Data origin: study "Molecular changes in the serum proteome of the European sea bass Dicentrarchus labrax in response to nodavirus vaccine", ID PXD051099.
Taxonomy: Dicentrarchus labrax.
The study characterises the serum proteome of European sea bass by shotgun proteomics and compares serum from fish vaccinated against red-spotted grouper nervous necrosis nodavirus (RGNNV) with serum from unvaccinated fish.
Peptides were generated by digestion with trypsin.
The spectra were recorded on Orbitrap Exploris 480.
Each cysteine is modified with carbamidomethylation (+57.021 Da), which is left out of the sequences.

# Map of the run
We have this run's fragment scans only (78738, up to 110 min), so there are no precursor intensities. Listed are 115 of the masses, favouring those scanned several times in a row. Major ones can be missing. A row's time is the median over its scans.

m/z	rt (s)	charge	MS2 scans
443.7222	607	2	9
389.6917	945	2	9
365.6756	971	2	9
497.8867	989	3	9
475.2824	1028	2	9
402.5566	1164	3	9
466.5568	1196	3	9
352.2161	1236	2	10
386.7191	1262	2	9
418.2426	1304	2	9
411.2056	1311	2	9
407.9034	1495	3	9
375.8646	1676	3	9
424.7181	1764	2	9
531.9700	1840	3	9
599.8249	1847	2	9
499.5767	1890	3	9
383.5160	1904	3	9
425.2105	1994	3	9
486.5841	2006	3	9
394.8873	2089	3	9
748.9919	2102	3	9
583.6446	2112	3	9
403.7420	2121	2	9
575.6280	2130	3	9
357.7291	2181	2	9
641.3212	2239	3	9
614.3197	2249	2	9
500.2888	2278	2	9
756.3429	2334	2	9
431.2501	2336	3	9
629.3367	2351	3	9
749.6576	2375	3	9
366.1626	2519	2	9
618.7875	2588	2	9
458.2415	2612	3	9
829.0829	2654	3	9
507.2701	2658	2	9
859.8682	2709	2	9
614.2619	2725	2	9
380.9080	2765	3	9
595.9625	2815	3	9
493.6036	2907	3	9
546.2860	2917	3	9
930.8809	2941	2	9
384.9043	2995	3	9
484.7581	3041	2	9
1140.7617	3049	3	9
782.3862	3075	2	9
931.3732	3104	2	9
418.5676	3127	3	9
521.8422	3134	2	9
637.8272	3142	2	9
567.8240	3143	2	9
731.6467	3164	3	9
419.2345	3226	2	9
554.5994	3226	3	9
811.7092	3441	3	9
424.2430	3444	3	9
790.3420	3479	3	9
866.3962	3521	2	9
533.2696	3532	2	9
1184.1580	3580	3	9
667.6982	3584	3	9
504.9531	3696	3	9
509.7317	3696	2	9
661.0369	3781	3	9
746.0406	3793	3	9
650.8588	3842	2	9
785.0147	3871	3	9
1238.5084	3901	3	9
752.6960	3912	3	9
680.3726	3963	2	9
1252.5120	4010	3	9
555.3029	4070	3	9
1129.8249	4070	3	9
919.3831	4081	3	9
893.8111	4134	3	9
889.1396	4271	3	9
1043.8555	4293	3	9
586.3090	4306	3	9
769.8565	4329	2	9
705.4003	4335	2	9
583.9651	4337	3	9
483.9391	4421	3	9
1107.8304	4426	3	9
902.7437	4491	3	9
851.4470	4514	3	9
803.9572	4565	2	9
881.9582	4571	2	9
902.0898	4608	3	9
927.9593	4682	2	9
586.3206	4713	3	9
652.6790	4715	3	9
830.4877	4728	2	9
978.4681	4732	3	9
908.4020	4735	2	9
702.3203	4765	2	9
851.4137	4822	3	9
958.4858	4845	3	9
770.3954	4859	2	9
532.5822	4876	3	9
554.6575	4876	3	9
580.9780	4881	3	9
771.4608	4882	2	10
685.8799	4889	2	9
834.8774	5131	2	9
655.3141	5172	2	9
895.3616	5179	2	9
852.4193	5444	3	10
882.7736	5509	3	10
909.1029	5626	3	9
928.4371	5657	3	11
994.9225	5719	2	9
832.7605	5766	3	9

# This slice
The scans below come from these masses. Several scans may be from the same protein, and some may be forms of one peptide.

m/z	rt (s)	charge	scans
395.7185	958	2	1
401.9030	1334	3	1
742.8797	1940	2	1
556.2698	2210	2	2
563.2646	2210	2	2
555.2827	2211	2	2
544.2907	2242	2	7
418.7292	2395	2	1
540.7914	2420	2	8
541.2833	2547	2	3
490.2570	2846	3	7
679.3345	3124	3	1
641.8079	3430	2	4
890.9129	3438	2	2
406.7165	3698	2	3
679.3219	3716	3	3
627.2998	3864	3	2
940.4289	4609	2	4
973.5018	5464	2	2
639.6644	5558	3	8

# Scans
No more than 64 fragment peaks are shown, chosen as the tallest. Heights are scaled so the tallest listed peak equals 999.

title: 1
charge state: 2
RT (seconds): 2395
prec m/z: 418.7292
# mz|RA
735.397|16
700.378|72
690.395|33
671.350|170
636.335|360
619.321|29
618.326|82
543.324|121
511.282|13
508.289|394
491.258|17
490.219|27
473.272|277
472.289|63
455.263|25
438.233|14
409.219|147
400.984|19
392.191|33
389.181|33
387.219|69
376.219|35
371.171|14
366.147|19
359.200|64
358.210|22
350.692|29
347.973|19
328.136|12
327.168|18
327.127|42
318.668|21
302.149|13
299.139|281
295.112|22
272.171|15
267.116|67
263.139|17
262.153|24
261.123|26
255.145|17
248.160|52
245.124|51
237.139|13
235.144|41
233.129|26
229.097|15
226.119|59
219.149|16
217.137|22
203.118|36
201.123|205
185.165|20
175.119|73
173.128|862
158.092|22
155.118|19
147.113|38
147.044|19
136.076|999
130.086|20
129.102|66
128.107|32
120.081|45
Top candidate: TVYPQTK
Reliability: 0.99
Could also be: nothing close
From: Globin domain-containing protein (LOC127357144, A0A8P4KH56)
Peak identities: y1 = 147.113 | y2 = 248.160 | y3 = 376.219 | y4 = 473.272 | y4^2 = 237.139 | y5 = 636.335 | y5^2 = 318.668 | y6 = 735.397 | b2 = 201.123 | y1-18 = 129.102 | y1-17 = 130.086 | y3-18 = 358.210 | y4-18 = 455.263 | y5-18 = 618.326 | y6-18^2 = 359.200 | a2 = 173.128 | PQ internal = 226.119 | YP-28 internal = 233.129 | VY-28 internal = 235.144 | YP internal = 261.123 | VY internal = 263.139 | PQT internal = 327.168 | YPQ internal = 389.181 | Y immonium = 136.076

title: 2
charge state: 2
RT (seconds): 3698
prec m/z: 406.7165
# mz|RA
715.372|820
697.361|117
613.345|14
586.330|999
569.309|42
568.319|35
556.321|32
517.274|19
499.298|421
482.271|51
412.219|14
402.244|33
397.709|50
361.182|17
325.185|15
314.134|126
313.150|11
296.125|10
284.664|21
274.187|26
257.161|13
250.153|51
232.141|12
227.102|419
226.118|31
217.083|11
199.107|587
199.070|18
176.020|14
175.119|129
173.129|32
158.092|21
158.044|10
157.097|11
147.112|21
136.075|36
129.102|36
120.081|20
Top candidate: PESPQVR
Reliability: 0.99
Could also be: nothing close
From: a variant or close relative of Globin domain-containing protein (LOC127357144, A0A8P4KH56)
Peak identities: y1 = 175.119 | y2 = 274.187 | y3 = 402.244 | y4 = 499.298 | y4^2 = 250.153 | y5 = 586.330 | y6 = 715.372 | b2 = 227.102 | b3 = 314.134 | y1-17 = 158.092 | y2-17 = 257.161 | y4-17 = 482.271 | y5-18 = 568.319 | y5-17 = 569.309 | y5-18^2 = 284.664 | y6-18 = 697.361 | b3-18 = 296.125 | a2 = 199.107 | precursor-18^2 = 397.709 | ES-18 internal = 199.070 | ES internal = 217.083 | PQ internal = 226.118 | SPQ internal = 313.150 | PQV internal = 325.185 | SPQV internal = 412.219

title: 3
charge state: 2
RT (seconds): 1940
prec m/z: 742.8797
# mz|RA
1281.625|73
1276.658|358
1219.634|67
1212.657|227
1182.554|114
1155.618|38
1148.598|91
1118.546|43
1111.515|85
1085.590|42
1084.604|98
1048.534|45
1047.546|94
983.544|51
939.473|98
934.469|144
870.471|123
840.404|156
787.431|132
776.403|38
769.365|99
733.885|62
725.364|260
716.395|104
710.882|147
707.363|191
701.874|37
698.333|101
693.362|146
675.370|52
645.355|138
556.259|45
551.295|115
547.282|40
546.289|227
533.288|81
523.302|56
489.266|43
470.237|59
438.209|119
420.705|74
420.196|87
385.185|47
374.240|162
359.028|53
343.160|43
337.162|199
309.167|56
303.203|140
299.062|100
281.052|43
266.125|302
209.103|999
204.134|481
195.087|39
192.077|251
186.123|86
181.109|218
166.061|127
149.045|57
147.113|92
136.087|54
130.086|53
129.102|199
Top candidate: AHGATIM(+15.99)AAVGDAVGK
Reliability: 0.99
Could also be: nothing close
From: Globin domain-containing protein (LOC127357144, A0A8P4KH56)
Peak identities: y1 = 147.113 | y2 = 204.134 | y3 = 303.203 | y4 = 374.240 | y5 = 489.266 | y6 = 546.289 | y7 = 645.355 | y8 = 716.395 | y9 = 787.431 | y10 = 934.469 | y11 = 1047.546 | y12 = 1148.598 | y13 = 1219.634 | y14 = 1276.658 | y15^2 = 707.363 | b2 = 209.103 | b3 = 266.125 | b4 = 337.162 | b5 = 438.209 | b6 = 551.295 | b7 = 698.333 | b8 = 769.365 | b8^2 = 385.185 | b9 = 840.404 | b9^2 = 420.705 | b10 = 939.473 | b10^2 = 470.237 | b12 = 1111.515 | b12^2 = 556.259 | b13 = 1182.554 | b14 = 1281.625 | y1-18 = 129.102 | y1-17 = 130.086 | y2-18 = 186.123 | y10-64 = 870.471 | y12-64 = 1084.604 | y14-64 = 1212.657 | b5-18 = 420.196 | b6-18 = 533.288 | b9-64 = 776.403 | a2 = 181.109 | a4 = 309.167 | a6 = 523.302 | precursor-64^2 = 710.882 | HG internal = 195.087 | AVGD internal = 343.160

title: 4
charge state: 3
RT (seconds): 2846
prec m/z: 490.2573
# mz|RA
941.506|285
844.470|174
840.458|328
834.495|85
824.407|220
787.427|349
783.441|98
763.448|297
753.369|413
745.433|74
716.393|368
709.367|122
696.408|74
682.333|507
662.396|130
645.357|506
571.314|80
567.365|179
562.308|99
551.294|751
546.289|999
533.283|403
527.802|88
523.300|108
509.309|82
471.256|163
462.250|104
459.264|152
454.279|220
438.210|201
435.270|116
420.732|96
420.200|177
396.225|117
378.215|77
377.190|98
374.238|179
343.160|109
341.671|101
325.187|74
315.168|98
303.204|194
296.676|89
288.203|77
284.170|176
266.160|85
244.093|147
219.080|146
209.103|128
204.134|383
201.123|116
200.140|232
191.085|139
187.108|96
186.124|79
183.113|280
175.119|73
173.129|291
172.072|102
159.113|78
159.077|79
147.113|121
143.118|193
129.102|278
Relative to scan 3, this peptide measures about 15.99 Da lighter. The peaks in common include scan 3's y1, y2, y3, y4, y6, y7, y8 and y9. Shifted by that mass, divided by the ion's charge: scan 3's b7 to 682.333, b8 to 753.369, b8^2 to 377.190, b9 to 824.407.
Top candidate: AHGATIMAAVGDAVGK
Reliability: 0.99
Could also be: nothing close
From: Globin domain-containing protein (LOC127357144, A0A8P4KH56)
Peak identities: y1 = 147.113 | y2 = 204.134 | y3 = 303.204 | y4 = 374.238 | y6 = 546.289 | y7 = 645.357 | y8 = 716.393 | y9 = 787.427 | b2 = 209.103 | b5 = 438.210 | b6 = 551.294 | b7 = 682.333 | b7^2 = 341.671 | b8 = 753.369 | b8^2 = 377.190 | b9 = 824.407 | y1-18 = 129.102 | y2-18 = 186.124 | y2-17 = 187.108 | y5-18 = 471.256 | b5-18 = 420.200 | b6-18 = 533.283 | a6 = 523.300 | GDA internal = 244.093 | AVGD internal = 343.160
Probably co-isolated: QVVSLTGSELGLHK, 3+, precursor 489.94. Ions: y2 = 284.170 | y4 = 454.279 | y5 = 567.365 | y6 = 696.408 | y7 = 783.441 | y8 = 840.458 | y9 = 941.506

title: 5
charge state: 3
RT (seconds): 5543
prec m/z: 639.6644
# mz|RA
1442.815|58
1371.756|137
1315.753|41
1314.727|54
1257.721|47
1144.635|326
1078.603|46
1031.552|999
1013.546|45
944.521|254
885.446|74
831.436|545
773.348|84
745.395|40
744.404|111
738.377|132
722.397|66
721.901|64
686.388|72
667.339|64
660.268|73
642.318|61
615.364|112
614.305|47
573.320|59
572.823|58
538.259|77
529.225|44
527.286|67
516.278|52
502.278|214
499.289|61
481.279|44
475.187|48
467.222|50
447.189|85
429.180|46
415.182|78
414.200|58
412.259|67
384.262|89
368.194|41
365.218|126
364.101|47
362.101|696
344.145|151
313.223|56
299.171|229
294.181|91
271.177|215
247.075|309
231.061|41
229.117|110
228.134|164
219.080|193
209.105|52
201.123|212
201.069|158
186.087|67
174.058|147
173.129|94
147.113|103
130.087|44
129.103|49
Top candidate: MDDLAGGLISLSELHAFK
Reliability: 0.99
Could also be: nothing close
From: a variant or close relative of Globin domain-containing protein (LOC127357144, A0A8P4KH56)
Peak identities: y1 = 147.113 | y2 = 294.181 | y3 = 365.218 | y4 = 502.278 | y5 = 615.364 | y6 = 744.404 | y7 = 831.436 | y8 = 944.521 | y9 = 1031.552 | y9^2 = 516.278 | y10 = 1144.635 | y10^2 = 572.823 | y11 = 1257.721 | y13 = 1371.756 | y13^2 = 686.388 | y14 = 1442.815 | y14^2 = 721.901 | b2 = 247.075 | b3 = 362.101 | b4 = 475.187 | b7 = 660.268 | b8 = 773.348 | y1-18 = 129.103 | y1-17 = 130.087 | y9-18 = 1013.546 | a2 = 219.080 | a4 = 447.189 | IS-28 internal = 173.129 | AGG internal = 186.087 | IS internal = 201.123 | HA internal = 209.105 | GGL internal = 228.134 | DL internal = 229.117 | DD internal = 231.061 | LAGG internal = 299.171 | DDL internal = 344.145 | DDLA internal = 415.182 | SELH internal = 467.222 | y10^2+i = 573.320 | y14^2+i = 722.397

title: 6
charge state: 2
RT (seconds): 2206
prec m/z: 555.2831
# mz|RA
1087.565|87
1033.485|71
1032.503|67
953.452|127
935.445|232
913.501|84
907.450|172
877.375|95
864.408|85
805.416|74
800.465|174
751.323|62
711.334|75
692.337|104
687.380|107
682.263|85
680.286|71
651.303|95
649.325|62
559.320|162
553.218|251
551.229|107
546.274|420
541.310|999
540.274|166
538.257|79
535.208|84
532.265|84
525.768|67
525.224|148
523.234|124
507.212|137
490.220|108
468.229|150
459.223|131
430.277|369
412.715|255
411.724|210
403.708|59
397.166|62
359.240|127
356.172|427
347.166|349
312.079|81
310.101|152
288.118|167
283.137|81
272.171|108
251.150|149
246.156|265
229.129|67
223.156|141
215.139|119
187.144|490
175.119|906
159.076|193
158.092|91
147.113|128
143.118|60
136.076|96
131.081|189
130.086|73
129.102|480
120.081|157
Top candidate: SAEIGAEALAR and a sodium ion in place of a proton (+21.982 Da), position not fixed by the fragments
Reliability: 0.90
Could also be: nothing close
From: Globin domain-containing protein (LOC127357144, A0A8P4KH56)
Peak identities: y1 = 175.119 | y2 = 246.156 | y3 = 359.240 | y4 = 430.277 | y5 = 559.320 | y7 = 687.380 | y8 = 800.465 | b2 = 159.076 | b3 = 310.101 | b7 = 680.286 | b8 = 751.323 | b9 = 864.408 | b10 = 935.445 | y1-17 = 158.092 | y2-17 = 229.129 | y5-18 = 541.310 | a2 = 131.081 | a10 = 907.450 | precursor-18^2 = 546.274

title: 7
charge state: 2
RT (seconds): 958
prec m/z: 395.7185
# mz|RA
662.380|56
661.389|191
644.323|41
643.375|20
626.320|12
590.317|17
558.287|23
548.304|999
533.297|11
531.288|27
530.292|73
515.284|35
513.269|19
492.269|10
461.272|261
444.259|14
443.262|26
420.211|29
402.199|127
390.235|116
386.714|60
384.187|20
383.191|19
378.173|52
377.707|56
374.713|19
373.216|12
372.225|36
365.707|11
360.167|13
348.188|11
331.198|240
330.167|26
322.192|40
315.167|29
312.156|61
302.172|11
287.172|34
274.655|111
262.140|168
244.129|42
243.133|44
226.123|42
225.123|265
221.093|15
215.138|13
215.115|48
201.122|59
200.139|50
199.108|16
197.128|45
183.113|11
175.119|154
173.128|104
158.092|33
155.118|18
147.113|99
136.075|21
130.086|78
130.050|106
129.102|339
Top candidate: (+42.01)-SLSAKDK
Reliability: 0.99
Could also be: nothing close
From: Globin domain-containing protein (LOC127357144, A0A8P4KH56)
Peak identities: y1 = 147.113 | y2 = 262.140 | y3 = 390.235 | y4 = 461.272 | y5 = 548.304 | y5^2 = 274.655 | y6 = 661.389 | y6^2 = 331.198 | b1 = 130.050 | b2 = 243.133 | b3 = 330.167 | b6 = 644.323 | y1-18 = 129.102 | y1-17 = 130.086 | y2-18 = 244.129 | y3-18 = 372.225 | y4-18 = 443.262 | y5-18 = 530.292 | y6-18 = 643.375 | y6-18^2 = 322.192 | b2-18 = 225.123 | b3-18 = 312.156 | b4-18 = 383.191 | b6-18 = 626.320 | a2 = 215.138 | a3 = 302.172 | precursor-18^2 = 386.714 | LS-28 internal = 173.128 | LS-18 internal = 183.113 | AK internal = 200.139 | LS internal = 201.122 | SAK internal = 287.172 | AKD internal = 315.167 | SAKD internal = 402.199

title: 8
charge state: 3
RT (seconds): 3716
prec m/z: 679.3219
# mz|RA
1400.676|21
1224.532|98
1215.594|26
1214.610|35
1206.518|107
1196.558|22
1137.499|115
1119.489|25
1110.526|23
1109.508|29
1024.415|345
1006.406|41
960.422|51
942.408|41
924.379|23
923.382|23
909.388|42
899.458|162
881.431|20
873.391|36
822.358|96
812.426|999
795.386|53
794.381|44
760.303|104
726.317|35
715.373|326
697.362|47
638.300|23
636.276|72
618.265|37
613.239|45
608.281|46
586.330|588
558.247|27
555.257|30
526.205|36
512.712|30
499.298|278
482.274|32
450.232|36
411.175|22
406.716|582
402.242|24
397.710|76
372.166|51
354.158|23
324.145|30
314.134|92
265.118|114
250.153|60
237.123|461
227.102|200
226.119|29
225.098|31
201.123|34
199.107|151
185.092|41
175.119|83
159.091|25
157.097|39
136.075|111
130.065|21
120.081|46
Relative to scan 2, this peptide measures about 1223.53 Da heavier. The peaks in common include scan 2's y1, y3, y4, y4^2, y5 and y6.
Top candidate: TYFSHWSDLSPESPQVR
Reliability: 0.99
Could also be: nothing close
From: a variant or close relative of Globin domain-containing protein (LOC127357144, A0A8P4KH56)
Peak identities: y1 = 175.119 | y3 = 402.242 | y4 = 499.298 | y4^2 = 250.153 | y5 = 586.330 | y6 = 715.373 | y7 = 812.426 | y7^2 = 406.716 | y8 = 899.458 | y8^2 = 450.232 | y11 = 1214.610 | y12 = 1400.676 | b2 = 265.118 | b5 = 636.276 | b6 = 822.358 | b7 = 909.388 | b8 = 1024.415 | b8^2 = 512.712 | b9 = 1137.499 | b10 = 1224.532 | y4-17 = 482.274 | y6-18 = 697.362 | y7-18^2 = 397.710 | b5-18 = 618.265 | b8-18 = 1006.406 | b9-18 = 1119.489 | b10-18 = 1206.518 | a2 = 237.123 | a5 = 608.281 | a9 = 1109.508 | SP-28 internal = 157.097 | SP internal = 185.092 | PE-28 internal = 199.107 | LS internal = 201.123 | SH internal = 225.098 | PQ internal = 226.119 | PE internal = 227.102 | SPE internal = 314.134 | HW internal = 324.145 | FSH-18 internal = 354.158 | FSH internal = 372.166 | SHW internal = 411.175 | HWSD internal = 526.205 | FSHW internal = 558.247 | F immonium = 120.081 | Y immonium = 136.075 | W immonium = 159.091

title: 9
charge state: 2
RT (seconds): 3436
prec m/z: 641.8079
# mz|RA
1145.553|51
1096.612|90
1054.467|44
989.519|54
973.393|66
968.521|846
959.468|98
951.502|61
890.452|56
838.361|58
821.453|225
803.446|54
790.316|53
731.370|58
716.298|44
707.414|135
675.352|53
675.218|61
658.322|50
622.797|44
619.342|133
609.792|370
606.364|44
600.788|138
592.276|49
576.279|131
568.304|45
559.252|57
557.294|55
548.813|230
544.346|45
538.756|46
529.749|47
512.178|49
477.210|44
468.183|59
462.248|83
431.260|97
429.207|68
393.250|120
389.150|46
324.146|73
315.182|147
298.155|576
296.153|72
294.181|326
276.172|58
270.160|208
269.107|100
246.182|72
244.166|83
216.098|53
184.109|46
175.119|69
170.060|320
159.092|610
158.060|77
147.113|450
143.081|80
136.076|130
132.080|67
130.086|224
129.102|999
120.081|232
Top candidate: HWSDLSPESPK
Reliability: 0.70
Could also be: anything else (confidence 0.30)
From: Globin domain-containing protein (LOC127357144, A0A8P4KH56), if the peptide is right
Peak identities: y1 = 147.113 | y2 = 244.166 | y5 = 557.294 | y9 = 959.468 | y10 = 1145.553 | b2 = 324.146 | y1-18 = 129.102 | y1-17 = 130.086 | a2 = 296.153 | W immonium = 159.092

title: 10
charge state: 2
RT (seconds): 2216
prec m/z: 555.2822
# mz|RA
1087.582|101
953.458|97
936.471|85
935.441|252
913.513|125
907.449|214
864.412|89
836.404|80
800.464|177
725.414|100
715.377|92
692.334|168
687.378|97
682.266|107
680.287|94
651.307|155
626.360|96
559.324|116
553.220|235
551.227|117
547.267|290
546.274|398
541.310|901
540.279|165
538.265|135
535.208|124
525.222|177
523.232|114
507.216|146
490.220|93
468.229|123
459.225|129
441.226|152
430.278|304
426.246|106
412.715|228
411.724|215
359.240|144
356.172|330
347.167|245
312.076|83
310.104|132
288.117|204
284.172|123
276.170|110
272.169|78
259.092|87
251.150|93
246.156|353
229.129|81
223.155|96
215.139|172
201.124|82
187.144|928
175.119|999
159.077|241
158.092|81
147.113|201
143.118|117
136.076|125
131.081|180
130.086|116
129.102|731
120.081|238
Same precursor as scan 6 and at about the same time. Shared peaks include scan 6's b10, y1, y2, y3, y4, y5, y7 and y8.
Top candidate: SAEIGAEALAR, carrying a sodium ion in place of a proton (+21.982 Da) at an undetermined site
Reliability: 0.90
Could also be: nothing close
From: Globin domain-containing protein (LOC127357144, A0A8P4KH56)
Peak identities: y1 = 175.119 | y2 = 246.156 | y3 = 359.240 | y4 = 430.278 | y5 = 559.324 | y7 = 687.378 | y8 = 800.464 | b2 = 159.077 | b3 = 310.104 | b7 = 680.287 | b9 = 864.412 | b10 = 935.441 | y1-17 = 158.092 | y2-17 = 229.129 | y5-18 = 541.310 | a2 = 131.081 | a10 = 907.449 | precursor-18^2 = 546.274

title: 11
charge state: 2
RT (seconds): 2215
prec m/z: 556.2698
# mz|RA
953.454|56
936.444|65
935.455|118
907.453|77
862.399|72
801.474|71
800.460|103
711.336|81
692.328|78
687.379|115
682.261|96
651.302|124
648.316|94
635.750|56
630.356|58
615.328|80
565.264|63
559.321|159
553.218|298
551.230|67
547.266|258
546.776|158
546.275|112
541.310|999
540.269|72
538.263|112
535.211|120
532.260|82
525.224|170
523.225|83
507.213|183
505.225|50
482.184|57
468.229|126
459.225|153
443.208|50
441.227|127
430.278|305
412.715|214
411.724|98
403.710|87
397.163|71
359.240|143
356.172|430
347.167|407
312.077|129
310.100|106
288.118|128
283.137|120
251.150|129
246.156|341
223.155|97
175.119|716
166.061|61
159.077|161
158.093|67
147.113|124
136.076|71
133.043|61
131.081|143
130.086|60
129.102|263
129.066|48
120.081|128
Compared with scan 6, the neutral mass is about 1.97 Da heavier. Shared peaks include that scan's b2, y1, y2, y3, y4, y5, y7 and y8. Moved by the same mass: scan 6's b3 to 312.077, b7 to 682.261.
Top candidate: SAEIGAEALAR and an aluminium ion in place of three protons (+23.958 Da), position not fixed by the fragments
Reliability: 0.90
Could also be: nothing close
From: Globin domain-containing protein (LOC127357144, A0A8P4KH56)
Peak identities: y1 = 175.119 | y2 = 246.156 | y3 = 359.240 | y4 = 430.278 | y5 = 559.321 | y6 = 630.356 | y7 = 687.379 | y8 = 800.460 | y9 = 953.454 | b2 = 159.077 | b3 = 312.077 | b5 = 482.184 | b6 = 553.218 | b7 = 682.261 | y1-17 = 158.093 | y5-18 = 541.310 | y9-18 = 935.455 | y9-17 = 936.444 | y9-18^2 = 468.229 | b6-18 = 535.211 | a2 = 131.081 | a6 = 525.224 | precursor-18^2 = 547.266 | GA internal = 129.066

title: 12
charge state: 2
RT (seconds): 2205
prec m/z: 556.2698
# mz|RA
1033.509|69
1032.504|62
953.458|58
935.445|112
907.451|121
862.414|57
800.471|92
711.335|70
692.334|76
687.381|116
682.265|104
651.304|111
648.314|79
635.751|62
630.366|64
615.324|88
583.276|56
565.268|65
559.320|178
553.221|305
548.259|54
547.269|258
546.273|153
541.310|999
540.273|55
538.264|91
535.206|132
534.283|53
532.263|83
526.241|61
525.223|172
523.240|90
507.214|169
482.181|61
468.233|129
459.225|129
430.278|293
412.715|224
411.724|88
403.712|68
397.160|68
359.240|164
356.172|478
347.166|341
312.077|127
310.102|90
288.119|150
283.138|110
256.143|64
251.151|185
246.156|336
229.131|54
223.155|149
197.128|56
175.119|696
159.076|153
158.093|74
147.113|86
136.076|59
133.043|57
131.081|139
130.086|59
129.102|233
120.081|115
The same precursor as scan 11 and at about the same time. The peaks in common include that scan's y1, y2, y3, y4, y5, y7, y8 and y9.
Top candidate: SAEIGAEALAR with an aluminium ion in place of three protons (+23.958 Da) (unlocalised)
Reliability: 0.90
Could also be: nothing close
From: Globin domain-containing protein (LOC127357144, A0A8P4KH56)
Peak identities: y1 = 175.119 | y2 = 246.156 | y3 = 359.240 | y4 = 430.278 | y5 = 559.320 | y7 = 687.381 | y8 = 800.471 | y9 = 953.458 | b2 = 159.076 | b3 = 312.077 | b5 = 482.181 | b6 = 553.221 | b7 = 682.265 | y1-17 = 158.093 | y2-17 = 229.131 | y5-18 = 541.310 | y9-18 = 935.445 | y9-18^2 = 468.233 | b6-18 = 535.206 | a2 = 131.081 | a6 = 525.223 | precursor-18^2 = 547.269

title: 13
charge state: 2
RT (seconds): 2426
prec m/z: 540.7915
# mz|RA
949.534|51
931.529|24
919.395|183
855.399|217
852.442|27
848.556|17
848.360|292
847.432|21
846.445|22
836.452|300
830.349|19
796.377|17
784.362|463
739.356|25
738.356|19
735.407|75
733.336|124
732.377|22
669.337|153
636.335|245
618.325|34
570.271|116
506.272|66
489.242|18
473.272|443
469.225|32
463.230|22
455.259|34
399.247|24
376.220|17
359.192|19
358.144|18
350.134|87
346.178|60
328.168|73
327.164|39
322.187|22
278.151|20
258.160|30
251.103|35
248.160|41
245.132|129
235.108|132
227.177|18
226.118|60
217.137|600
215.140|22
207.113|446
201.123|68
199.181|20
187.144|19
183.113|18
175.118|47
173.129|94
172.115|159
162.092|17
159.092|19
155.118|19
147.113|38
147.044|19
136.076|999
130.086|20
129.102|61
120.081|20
Compared with scan 1, this peptide measures about 244.12 Da heavier. The peaks in common include scan 1's y1, y2, y3, y4, y5 and y6.
Top candidate: MLTVYPQTK
Reliability: 0.99
Could also be: nothing close
From: Globin domain-containing protein (LOC127357144, A0A8P4KH56)
Peak identities: y1 = 147.113 | y2 = 248.160 | y3 = 376.220 | y4 = 473.272 | y5 = 636.335 | y6 = 735.407 | y7 = 836.452 | y8 = 949.534 | b2 = 245.132 | b3 = 346.178 | y1-18 = 129.102 | y1-17 = 130.086 | y3-17 = 359.192 | y4-18 = 455.259 | y5-18 = 618.325 | y8-18 = 931.529 | b3-18 = 328.168 | a2 = 217.137 | TV-28 internal = 173.129 | TV-18 internal = 183.113 | LT-28 internal = 187.144 | TV internal = 201.123 | LT internal = 215.140 | PQ internal = 226.118 | PQT internal = 327.164 | Y immonium = 136.076
Probably co-isolated: YADYTM(+15.99)FR, 2+, precursor 541.73. Ions: y1 = 175.118 | b2 = 235.108 | y2 = 322.187 | b3 = 350.134 | y3 = 469.225 | y4 = 570.271 | y5 = 733.336 | y6 = 848.360 | y7 = 919.395

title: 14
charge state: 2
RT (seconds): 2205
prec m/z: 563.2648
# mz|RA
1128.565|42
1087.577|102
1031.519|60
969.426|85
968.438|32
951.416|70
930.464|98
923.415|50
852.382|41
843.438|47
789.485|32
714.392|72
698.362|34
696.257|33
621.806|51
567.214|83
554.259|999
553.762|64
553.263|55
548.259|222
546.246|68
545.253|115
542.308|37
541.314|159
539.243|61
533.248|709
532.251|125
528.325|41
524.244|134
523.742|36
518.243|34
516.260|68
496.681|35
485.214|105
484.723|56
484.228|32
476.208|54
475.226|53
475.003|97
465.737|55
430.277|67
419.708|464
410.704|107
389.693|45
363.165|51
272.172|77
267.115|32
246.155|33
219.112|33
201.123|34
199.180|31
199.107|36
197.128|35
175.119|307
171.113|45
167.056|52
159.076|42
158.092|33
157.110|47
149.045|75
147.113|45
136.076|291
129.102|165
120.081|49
Top candidate: not identified

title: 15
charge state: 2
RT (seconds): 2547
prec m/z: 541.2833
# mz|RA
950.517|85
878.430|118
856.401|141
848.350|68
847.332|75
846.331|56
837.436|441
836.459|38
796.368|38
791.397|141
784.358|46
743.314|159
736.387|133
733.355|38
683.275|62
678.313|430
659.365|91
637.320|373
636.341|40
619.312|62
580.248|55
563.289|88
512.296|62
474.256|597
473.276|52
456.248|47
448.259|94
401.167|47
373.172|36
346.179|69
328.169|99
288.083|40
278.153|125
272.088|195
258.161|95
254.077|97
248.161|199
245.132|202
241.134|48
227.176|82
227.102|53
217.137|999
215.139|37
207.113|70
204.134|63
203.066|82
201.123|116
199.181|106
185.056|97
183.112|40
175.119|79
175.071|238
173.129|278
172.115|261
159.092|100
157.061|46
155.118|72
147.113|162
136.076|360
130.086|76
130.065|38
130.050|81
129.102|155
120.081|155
Compared with scan 13, the neutral mass is about 0.98 Da heavier. Recurring here: that scan's b2, b3, y1 and y2. Moved by the same mass: that scan's y4 to 474.256, y5 to 637.320, y6 to 736.387, y7 to 837.436, y8 to 950.517.
Top candidate: MLTVYPQ(+0.98)TK
Reliability: 0.98
Could also be: nothing close
From: Globin domain-containing protein (LOC127357144, A0A8P4KH56)
Peak identities: y1 = 147.113 | y2 = 248.161 | y4 = 474.256 | y5 = 637.320 | y6 = 736.387 | y7 = 837.436 | y8 = 950.517 | b2 = 245.132 | b3 = 346.179 | y1-18 = 129.102 | y1-17 = 130.086 | y4-18 = 456.248 | y5-18 = 619.312 | b3-18 = 328.169 | a2 = 217.137 | TV-28 internal = 173.129 | TV-18 internal = 183.112 | TV internal = 201.123 | LT internal = 215.139 | PQ(+0.98) internal = 227.102 | Y immonium = 136.076

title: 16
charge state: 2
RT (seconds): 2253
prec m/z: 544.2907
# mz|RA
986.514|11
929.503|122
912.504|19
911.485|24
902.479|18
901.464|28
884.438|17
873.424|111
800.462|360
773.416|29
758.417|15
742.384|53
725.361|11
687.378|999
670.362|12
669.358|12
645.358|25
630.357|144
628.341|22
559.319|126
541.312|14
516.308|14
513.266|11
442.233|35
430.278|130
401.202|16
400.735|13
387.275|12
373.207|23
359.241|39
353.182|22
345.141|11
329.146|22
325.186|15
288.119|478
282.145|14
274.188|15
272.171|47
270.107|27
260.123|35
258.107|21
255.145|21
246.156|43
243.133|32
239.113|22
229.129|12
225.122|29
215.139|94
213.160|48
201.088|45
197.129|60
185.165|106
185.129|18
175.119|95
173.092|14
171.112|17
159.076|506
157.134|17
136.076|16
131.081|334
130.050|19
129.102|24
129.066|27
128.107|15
Relative to scan 10, this peptide measures about 21.98 Da lighter. Shared peaks include that scan's b2, y1, y2, y3, y4, y5, y7 and y8. Shifted by that mass: scan 10's b3 to 288.119.
Top candidate: SAEIGAEALAR
Reliability: 0.99
Could also be: nothing close
From: Globin domain-containing protein (LOC127357144, A0A8P4KH56)
Peak identities: y1 = 175.119 | y2 = 246.156 | y3 = 359.241 | y4 = 430.278 | y5 = 559.319 | y6 = 630.357 | y7 = 687.378 | y8 = 800.462 | y8^2 = 400.735 | y9 = 929.503 | b2 = 159.076 | b3 = 288.119 | b4 = 401.202 | y2-17 = 229.129 | y5-18 = 541.312 | b3-18 = 270.107 | a2 = 131.081 | a3 = 260.123 | a4 = 373.207 | GA internal = 129.066 | AL-28 internal = 157.134 | IG internal = 171.112 | AE-28 internal = 173.092 | AL internal = 185.129 | AE internal = 201.088 | EI-28 internal = 215.139 | EI-18 internal = 225.122 | EI internal = 243.133 | GAE internal = 258.107 | GAEA internal = 329.146

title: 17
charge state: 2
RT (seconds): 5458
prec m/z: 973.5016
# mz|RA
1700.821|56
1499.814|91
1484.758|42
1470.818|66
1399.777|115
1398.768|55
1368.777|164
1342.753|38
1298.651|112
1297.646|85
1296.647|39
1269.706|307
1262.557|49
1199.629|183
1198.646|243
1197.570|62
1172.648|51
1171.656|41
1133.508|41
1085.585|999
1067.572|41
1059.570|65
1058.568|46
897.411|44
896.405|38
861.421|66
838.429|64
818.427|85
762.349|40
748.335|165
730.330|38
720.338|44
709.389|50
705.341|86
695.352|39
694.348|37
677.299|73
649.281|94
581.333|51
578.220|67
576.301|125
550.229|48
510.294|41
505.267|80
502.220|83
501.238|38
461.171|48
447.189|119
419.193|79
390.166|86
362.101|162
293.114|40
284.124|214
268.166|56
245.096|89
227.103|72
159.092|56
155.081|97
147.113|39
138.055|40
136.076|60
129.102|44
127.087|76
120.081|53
Top candidate: MDDLAGGLINLSELHAFK as its M+2 isotope
Reliability: 0.75
Could also be: anything else (confidence 0.25)
From: Globin domain-containing protein (LOC127357144, A0A8P4KH56), if the peptide is right
Peak identities: y1 = 147.113 | y9 = 1058.568 | y10 = 1171.656 | y13 = 1398.768 | b3 = 362.101 | y1-18 = 129.102 | F immonium = 120.081 | y9+i = 1059.570 | y13+i = 1399.777

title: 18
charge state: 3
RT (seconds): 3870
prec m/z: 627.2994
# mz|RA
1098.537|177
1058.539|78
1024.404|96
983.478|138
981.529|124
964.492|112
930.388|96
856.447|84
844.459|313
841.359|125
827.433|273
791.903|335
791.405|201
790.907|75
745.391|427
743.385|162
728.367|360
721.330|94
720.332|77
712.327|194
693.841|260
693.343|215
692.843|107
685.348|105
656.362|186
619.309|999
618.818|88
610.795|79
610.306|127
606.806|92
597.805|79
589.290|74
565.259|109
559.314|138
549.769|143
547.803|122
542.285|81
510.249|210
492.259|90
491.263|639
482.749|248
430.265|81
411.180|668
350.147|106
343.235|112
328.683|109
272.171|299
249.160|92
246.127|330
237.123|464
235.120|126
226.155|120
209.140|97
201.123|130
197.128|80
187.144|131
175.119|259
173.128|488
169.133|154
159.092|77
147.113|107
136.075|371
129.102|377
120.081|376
Top candidate: TYFSHWSDLSPESPKV
Reliability: 0.85
Could also be: anything else (confidence 0.15)
From: Globin domain-containing protein (LOC127357144, A0A8P4KH56)
Peak identities: y3 = 343.235 | y4 = 430.265 | y5 = 559.314 | y6 = 656.362 | y6^2 = 328.683 | y7 = 743.385 | y10 = 1058.539 | b8 = 1024.404 | y5-17 = 542.285 | a2 = 237.123 | F immonium = 120.081 | Y immonium = 136.075 | W immonium = 159.092

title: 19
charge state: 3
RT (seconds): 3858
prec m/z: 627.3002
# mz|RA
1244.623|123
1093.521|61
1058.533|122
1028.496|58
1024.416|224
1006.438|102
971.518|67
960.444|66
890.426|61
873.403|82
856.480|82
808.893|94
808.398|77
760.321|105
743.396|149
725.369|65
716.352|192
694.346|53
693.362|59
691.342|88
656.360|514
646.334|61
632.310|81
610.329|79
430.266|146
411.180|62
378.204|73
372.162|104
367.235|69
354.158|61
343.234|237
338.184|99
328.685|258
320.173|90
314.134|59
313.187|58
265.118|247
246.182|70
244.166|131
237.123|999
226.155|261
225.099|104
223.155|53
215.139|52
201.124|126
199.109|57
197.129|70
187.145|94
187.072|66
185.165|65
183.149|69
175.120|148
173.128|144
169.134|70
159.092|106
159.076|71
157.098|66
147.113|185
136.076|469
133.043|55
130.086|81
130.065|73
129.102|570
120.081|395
The same precursor as scan 18 and at about the same time. Recurring here: scan 18's b8, y3, y4, y6, y6^2, y7 and y10.
Top candidate: TYFSHWSDLSPESPKV
Reliability: 0.99
Could also be: nothing close
From: Globin domain-containing protein (LOC127357144, A0A8P4KH56)
Peak identities: y2 = 246.182 | y3 = 343.234 | y4 = 430.266 | y6 = 656.360 | y6^2 = 328.685 | y7 = 743.396 | y8 = 856.480 | y10 = 1058.533 | y11 = 1244.623 | y12^2 = 691.342 | y14^2 = 808.398 | b2 = 265.118 | b8 = 1024.416 | y6-17^2 = 320.173 | b13-18^2 = 760.321 | b15-17^2 = 873.403 | a2 = 237.123 | LS-28 internal = 173.128 | LS internal = 201.124 | SH internal = 225.099 | PK internal = 226.155 | SPK internal = 313.187 | SPE internal = 314.134 | SHW internal = 411.180 | F immonium = 120.081 | Y immonium = 136.076 | W immonium = 159.092 | y14^2+i = 808.893

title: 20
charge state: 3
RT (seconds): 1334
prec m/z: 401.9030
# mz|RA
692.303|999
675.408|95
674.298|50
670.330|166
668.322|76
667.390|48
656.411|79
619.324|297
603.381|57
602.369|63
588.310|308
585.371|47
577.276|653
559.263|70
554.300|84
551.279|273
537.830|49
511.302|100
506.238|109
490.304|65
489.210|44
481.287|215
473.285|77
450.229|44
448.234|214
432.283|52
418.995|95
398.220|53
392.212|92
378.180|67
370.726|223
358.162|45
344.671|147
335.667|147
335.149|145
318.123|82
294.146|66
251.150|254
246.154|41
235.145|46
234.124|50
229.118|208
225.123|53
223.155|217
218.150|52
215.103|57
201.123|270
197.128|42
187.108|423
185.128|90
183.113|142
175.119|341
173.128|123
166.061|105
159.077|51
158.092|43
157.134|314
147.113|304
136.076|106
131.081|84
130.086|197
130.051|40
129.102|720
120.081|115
Compared with scan 7, this peptide measures about 413.26 Da heavier. The peaks in common include that scan's b1 and y1. Shifted by that mass, divided by the ion's charge: that scan's y2 to 675.408 (y6 here), y5^2 to 481.287 (y9^2 here), y6^2 to 537.830 (y10^2 here).
Top candidate: (+42.01)-SLSAKDKSVVK
Reliability: 0.90
Could also be: nothing close
From: Globin domain-containing protein (LOC127357144, A0A8P4KH56)
Peak identities: y1 = 147.113 | y3^2 = 173.128 | y4 = 432.283 | y6 = 675.408 | y9^2 = 481.287 | y10^2 = 537.830 | b1 = 130.051 | y1-18 = 129.102 | y1-17 = 130.086 | b2-18 = 225.123

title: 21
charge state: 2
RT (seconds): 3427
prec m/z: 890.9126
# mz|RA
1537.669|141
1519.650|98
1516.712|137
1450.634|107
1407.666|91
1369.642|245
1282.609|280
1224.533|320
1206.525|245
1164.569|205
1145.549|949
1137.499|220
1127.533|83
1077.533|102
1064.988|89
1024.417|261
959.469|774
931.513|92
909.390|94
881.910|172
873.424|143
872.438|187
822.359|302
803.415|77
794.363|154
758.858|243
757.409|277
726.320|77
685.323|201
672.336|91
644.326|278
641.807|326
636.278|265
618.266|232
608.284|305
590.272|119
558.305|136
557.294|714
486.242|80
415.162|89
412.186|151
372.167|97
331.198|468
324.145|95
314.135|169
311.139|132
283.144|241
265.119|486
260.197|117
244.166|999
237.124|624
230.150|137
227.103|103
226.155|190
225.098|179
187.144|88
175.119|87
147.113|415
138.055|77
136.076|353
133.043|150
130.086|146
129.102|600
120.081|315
Compared with scan 18, the neutral mass is about 99.07 Da lighter. The peaks in common include that scan's b8. Moved by the same mass: scan 18's y3 to 244.166 (y2 here), y4 to 331.198 (y3 here), y6 to 557.294 (y5 here), y7 to 644.326 (y6 here), y10 to 959.469 (y9 here).
Top candidate: TYFSHWSDLSPESPK
Reliability: 0.99
Could also be: nothing close
From: Globin domain-containing protein (LOC127357144, A0A8P4KH56)
Peak identities: y1 = 147.113 | y2 = 244.166 | y3 = 331.198 | y5 = 557.294 | y6 = 644.326 | y7 = 757.409 | y8 = 872.438 | y9 = 959.469 | y10 = 1145.549 | y11 = 1282.609 | y11^2 = 641.807 | y12 = 1369.642 | y12^2 = 685.323 | y13 = 1516.712 | y13^2 = 758.858 | b2 = 265.119 | b3 = 412.186 | b5 = 636.278 | b6 = 822.359 | b7 = 909.390 | b8 = 1024.417 | b9 = 1137.499 | b10 = 1224.533 | b12 = 1450.634 | b13 = 1537.669 | y1-18 = 129.102 | y1-17 = 130.086 | y2-18 = 226.155 | y10-18 = 1127.533 | b5-18 = 618.266 | b10-18 = 1206.525 | b13-18 = 1519.650 | a2 = 237.124 | a5 = 608.284 | a6 = 794.363 | precursor-18^2 = 881.910 | SH internal = 225.098 | PE internal = 227.103 | YF-28 internal = 283.144 | YF internal = 311.139 | SPE internal = 314.135 | HW internal = 324.145 | FSH internal = 372.167 | F immonium = 120.081 | Y immonium = 136.076

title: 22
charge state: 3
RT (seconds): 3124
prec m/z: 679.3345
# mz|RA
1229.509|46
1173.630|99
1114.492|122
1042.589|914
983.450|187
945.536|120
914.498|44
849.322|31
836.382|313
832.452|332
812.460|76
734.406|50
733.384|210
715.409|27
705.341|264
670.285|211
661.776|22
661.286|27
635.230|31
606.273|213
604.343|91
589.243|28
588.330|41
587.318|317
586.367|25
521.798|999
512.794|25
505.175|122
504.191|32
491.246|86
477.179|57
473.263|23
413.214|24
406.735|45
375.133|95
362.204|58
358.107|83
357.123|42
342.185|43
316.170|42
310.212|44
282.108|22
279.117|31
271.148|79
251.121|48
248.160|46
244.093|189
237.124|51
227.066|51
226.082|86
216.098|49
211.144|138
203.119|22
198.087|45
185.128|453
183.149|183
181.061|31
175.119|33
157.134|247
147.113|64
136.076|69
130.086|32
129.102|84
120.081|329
Compared with scan 19, the neutral mass is about 156.10 Da heavier. Shifted by that mass, divided by the ion's charge: scan 19's y4 to 586.367 (y5 here), y6 to 812.460 (y7 here), y6^2 to 406.735 (y7^2 here).
Top candidate: TYFSHWSDLSPESPKVR
Reliability: 0.90
Could also be: nothing close
From: Globin domain-containing protein (LOC127357144, A0A8P4KH56)
Peak identities: y1 = 175.119 | y5 = 586.367 | y6 = 715.409 | y7 = 812.460 | y7^2 = 406.735 | a2 = 237.124 | F immonium = 120.081 | Y immonium = 136.076
Probably co-isolated: QDMFMVDENTK, 2+, precursor 679.29. Ions: y1 = 147.113 | b2 = 244.093 | y2 = 248.160 | y3 = 362.204 | b3 = 375.133 | y4 = 491.246 | y5 = 606.273 | y6 = 705.341 | y7 = 836.382 | y8 = 983.450 | y9 = 1114.492 | y10 = 1229.509

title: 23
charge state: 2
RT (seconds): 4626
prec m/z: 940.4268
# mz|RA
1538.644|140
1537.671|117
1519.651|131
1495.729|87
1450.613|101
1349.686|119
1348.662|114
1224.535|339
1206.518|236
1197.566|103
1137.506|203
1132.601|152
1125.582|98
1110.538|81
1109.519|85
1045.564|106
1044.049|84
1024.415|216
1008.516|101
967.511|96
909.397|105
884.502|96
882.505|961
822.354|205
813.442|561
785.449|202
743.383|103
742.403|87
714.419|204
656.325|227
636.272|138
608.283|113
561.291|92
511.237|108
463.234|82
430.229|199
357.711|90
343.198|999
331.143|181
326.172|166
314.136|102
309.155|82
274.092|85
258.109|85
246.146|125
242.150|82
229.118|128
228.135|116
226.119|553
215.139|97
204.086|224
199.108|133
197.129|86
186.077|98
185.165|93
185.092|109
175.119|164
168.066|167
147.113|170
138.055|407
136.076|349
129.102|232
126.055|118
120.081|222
Against scan 8, the neutral mass is about 156.10 Da lighter. Recurring here: scan 8's b5, b6, b7, b8, b9 and b10. Moved by the same mass: that scan's y4 to 343.198 (y3 here), y5 to 430.229 (y4 here), y7 to 656.325 (y6 here).
Top candidate: TYFSHWSDLSPESPQV
Reliability: 0.99
Could also be: nothing close
From: a variant or close relative of Globin domain-containing protein (LOC127357144, A0A8P4KH56)
Peak identities: y2 = 246.146 | y3 = 343.198 | y4 = 430.229 | y6 = 656.325 | b5 = 636.272 | b6 = 822.354 | b7 = 909.397 | b8 = 1024.415 | b9 = 1137.506 | b10 = 1224.535 | b12 = 1450.613 | b13 = 1537.671 | y2-18 = 228.135 | y2-17 = 229.118 | y3-17 = 326.172 | b10-18 = 1206.518 | b13-18 = 1519.651 | a5 = 608.283 | SPE internal = 314.136 | F immonium = 120.081 | Y immonium = 136.076

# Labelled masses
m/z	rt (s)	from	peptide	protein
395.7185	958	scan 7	(+42.01)-SLSAKDK	Globin domain-containing protein (A0A8P4KH56)
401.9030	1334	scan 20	(+42.01)-SLSAKDKSVVK	Globin domain-containing protein (A0A8P4KH56)
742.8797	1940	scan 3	AHGATIM(+15.99)AAVGDAVGK	Globin domain-containing protein (A0A8P4KH56)
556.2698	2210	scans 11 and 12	SAEIGAEALAR with an aluminium ion in place of three protons (+23.958 Da) (unlocalised)	Globin domain-containing protein (A0A8P4KH56)
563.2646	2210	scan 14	unknown	-
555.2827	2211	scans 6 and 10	SAEIGAEALAR + a sodium ion in place of a proton (+21.982 Da) (site open)	Globin domain-containing protein (A0A8P4KH56)
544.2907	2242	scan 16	SAEIGAEALAR	Globin domain-containing protein (A0A8P4KH56)
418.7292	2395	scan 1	TVYPQTK	Globin domain-containing protein (A0A8P4KH56)
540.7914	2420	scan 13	MLTVYPQTK	Globin domain-containing protein (A0A8P4KH56)
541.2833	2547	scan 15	MLTVYPQ(+0.98)TK	Globin domain-containing protein (A0A8P4KH56)
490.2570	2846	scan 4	AHGATIMAAVGDAVGK	Globin domain-containing protein (A0A8P4KH56)
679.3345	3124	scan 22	TYFSHWSDLSPESPKVR	Globin domain-containing protein (A0A8P4KH56)
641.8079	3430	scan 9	HWSDLSPESPK (uncertain)	Globin domain-containing protein (A0A8P4KH56), if the peptide is right
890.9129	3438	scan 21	TYFSHWSDLSPESPK	Globin domain-containing protein (A0A8P4KH56)
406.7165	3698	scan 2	PESPQVR	a variant or close relative of Globin domain-containing protein (A0A8P4KH56)
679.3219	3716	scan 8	TYFSHWSDLSPESPQVR	a variant or close relative of Globin domain-containing protein (A0A8P4KH56)
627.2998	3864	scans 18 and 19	TYFSHWSDLSPESPKV	Globin domain-containing protein (A0A8P4KH56)
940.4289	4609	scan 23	TYFSHWSDLSPESPQV	a variant or close relative of Globin domain-containing protein (A0A8P4KH56)
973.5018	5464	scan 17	MDDLAGGLINLSELHAFK as its M+2 isotope (uncertain)	Globin domain-containing protein (A0A8P4KH56), if the peptide is right
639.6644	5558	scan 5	MDDLAGGLISLSELHAFK	a variant or close relative of Globin domain-containing protein (A0A8P4KH56)

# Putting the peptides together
- Scans 1, 2, 3, 4, 5, 6, 7, 8, 10, 11, 12, 13, 15, 16, 18, 19, 20, 21, 22 and 23: 13 peptides of Globin domain-containing protein (LOC127357144, A0A8P4KH56) or of its close relatives. Scans 9 and 17 may belong here too.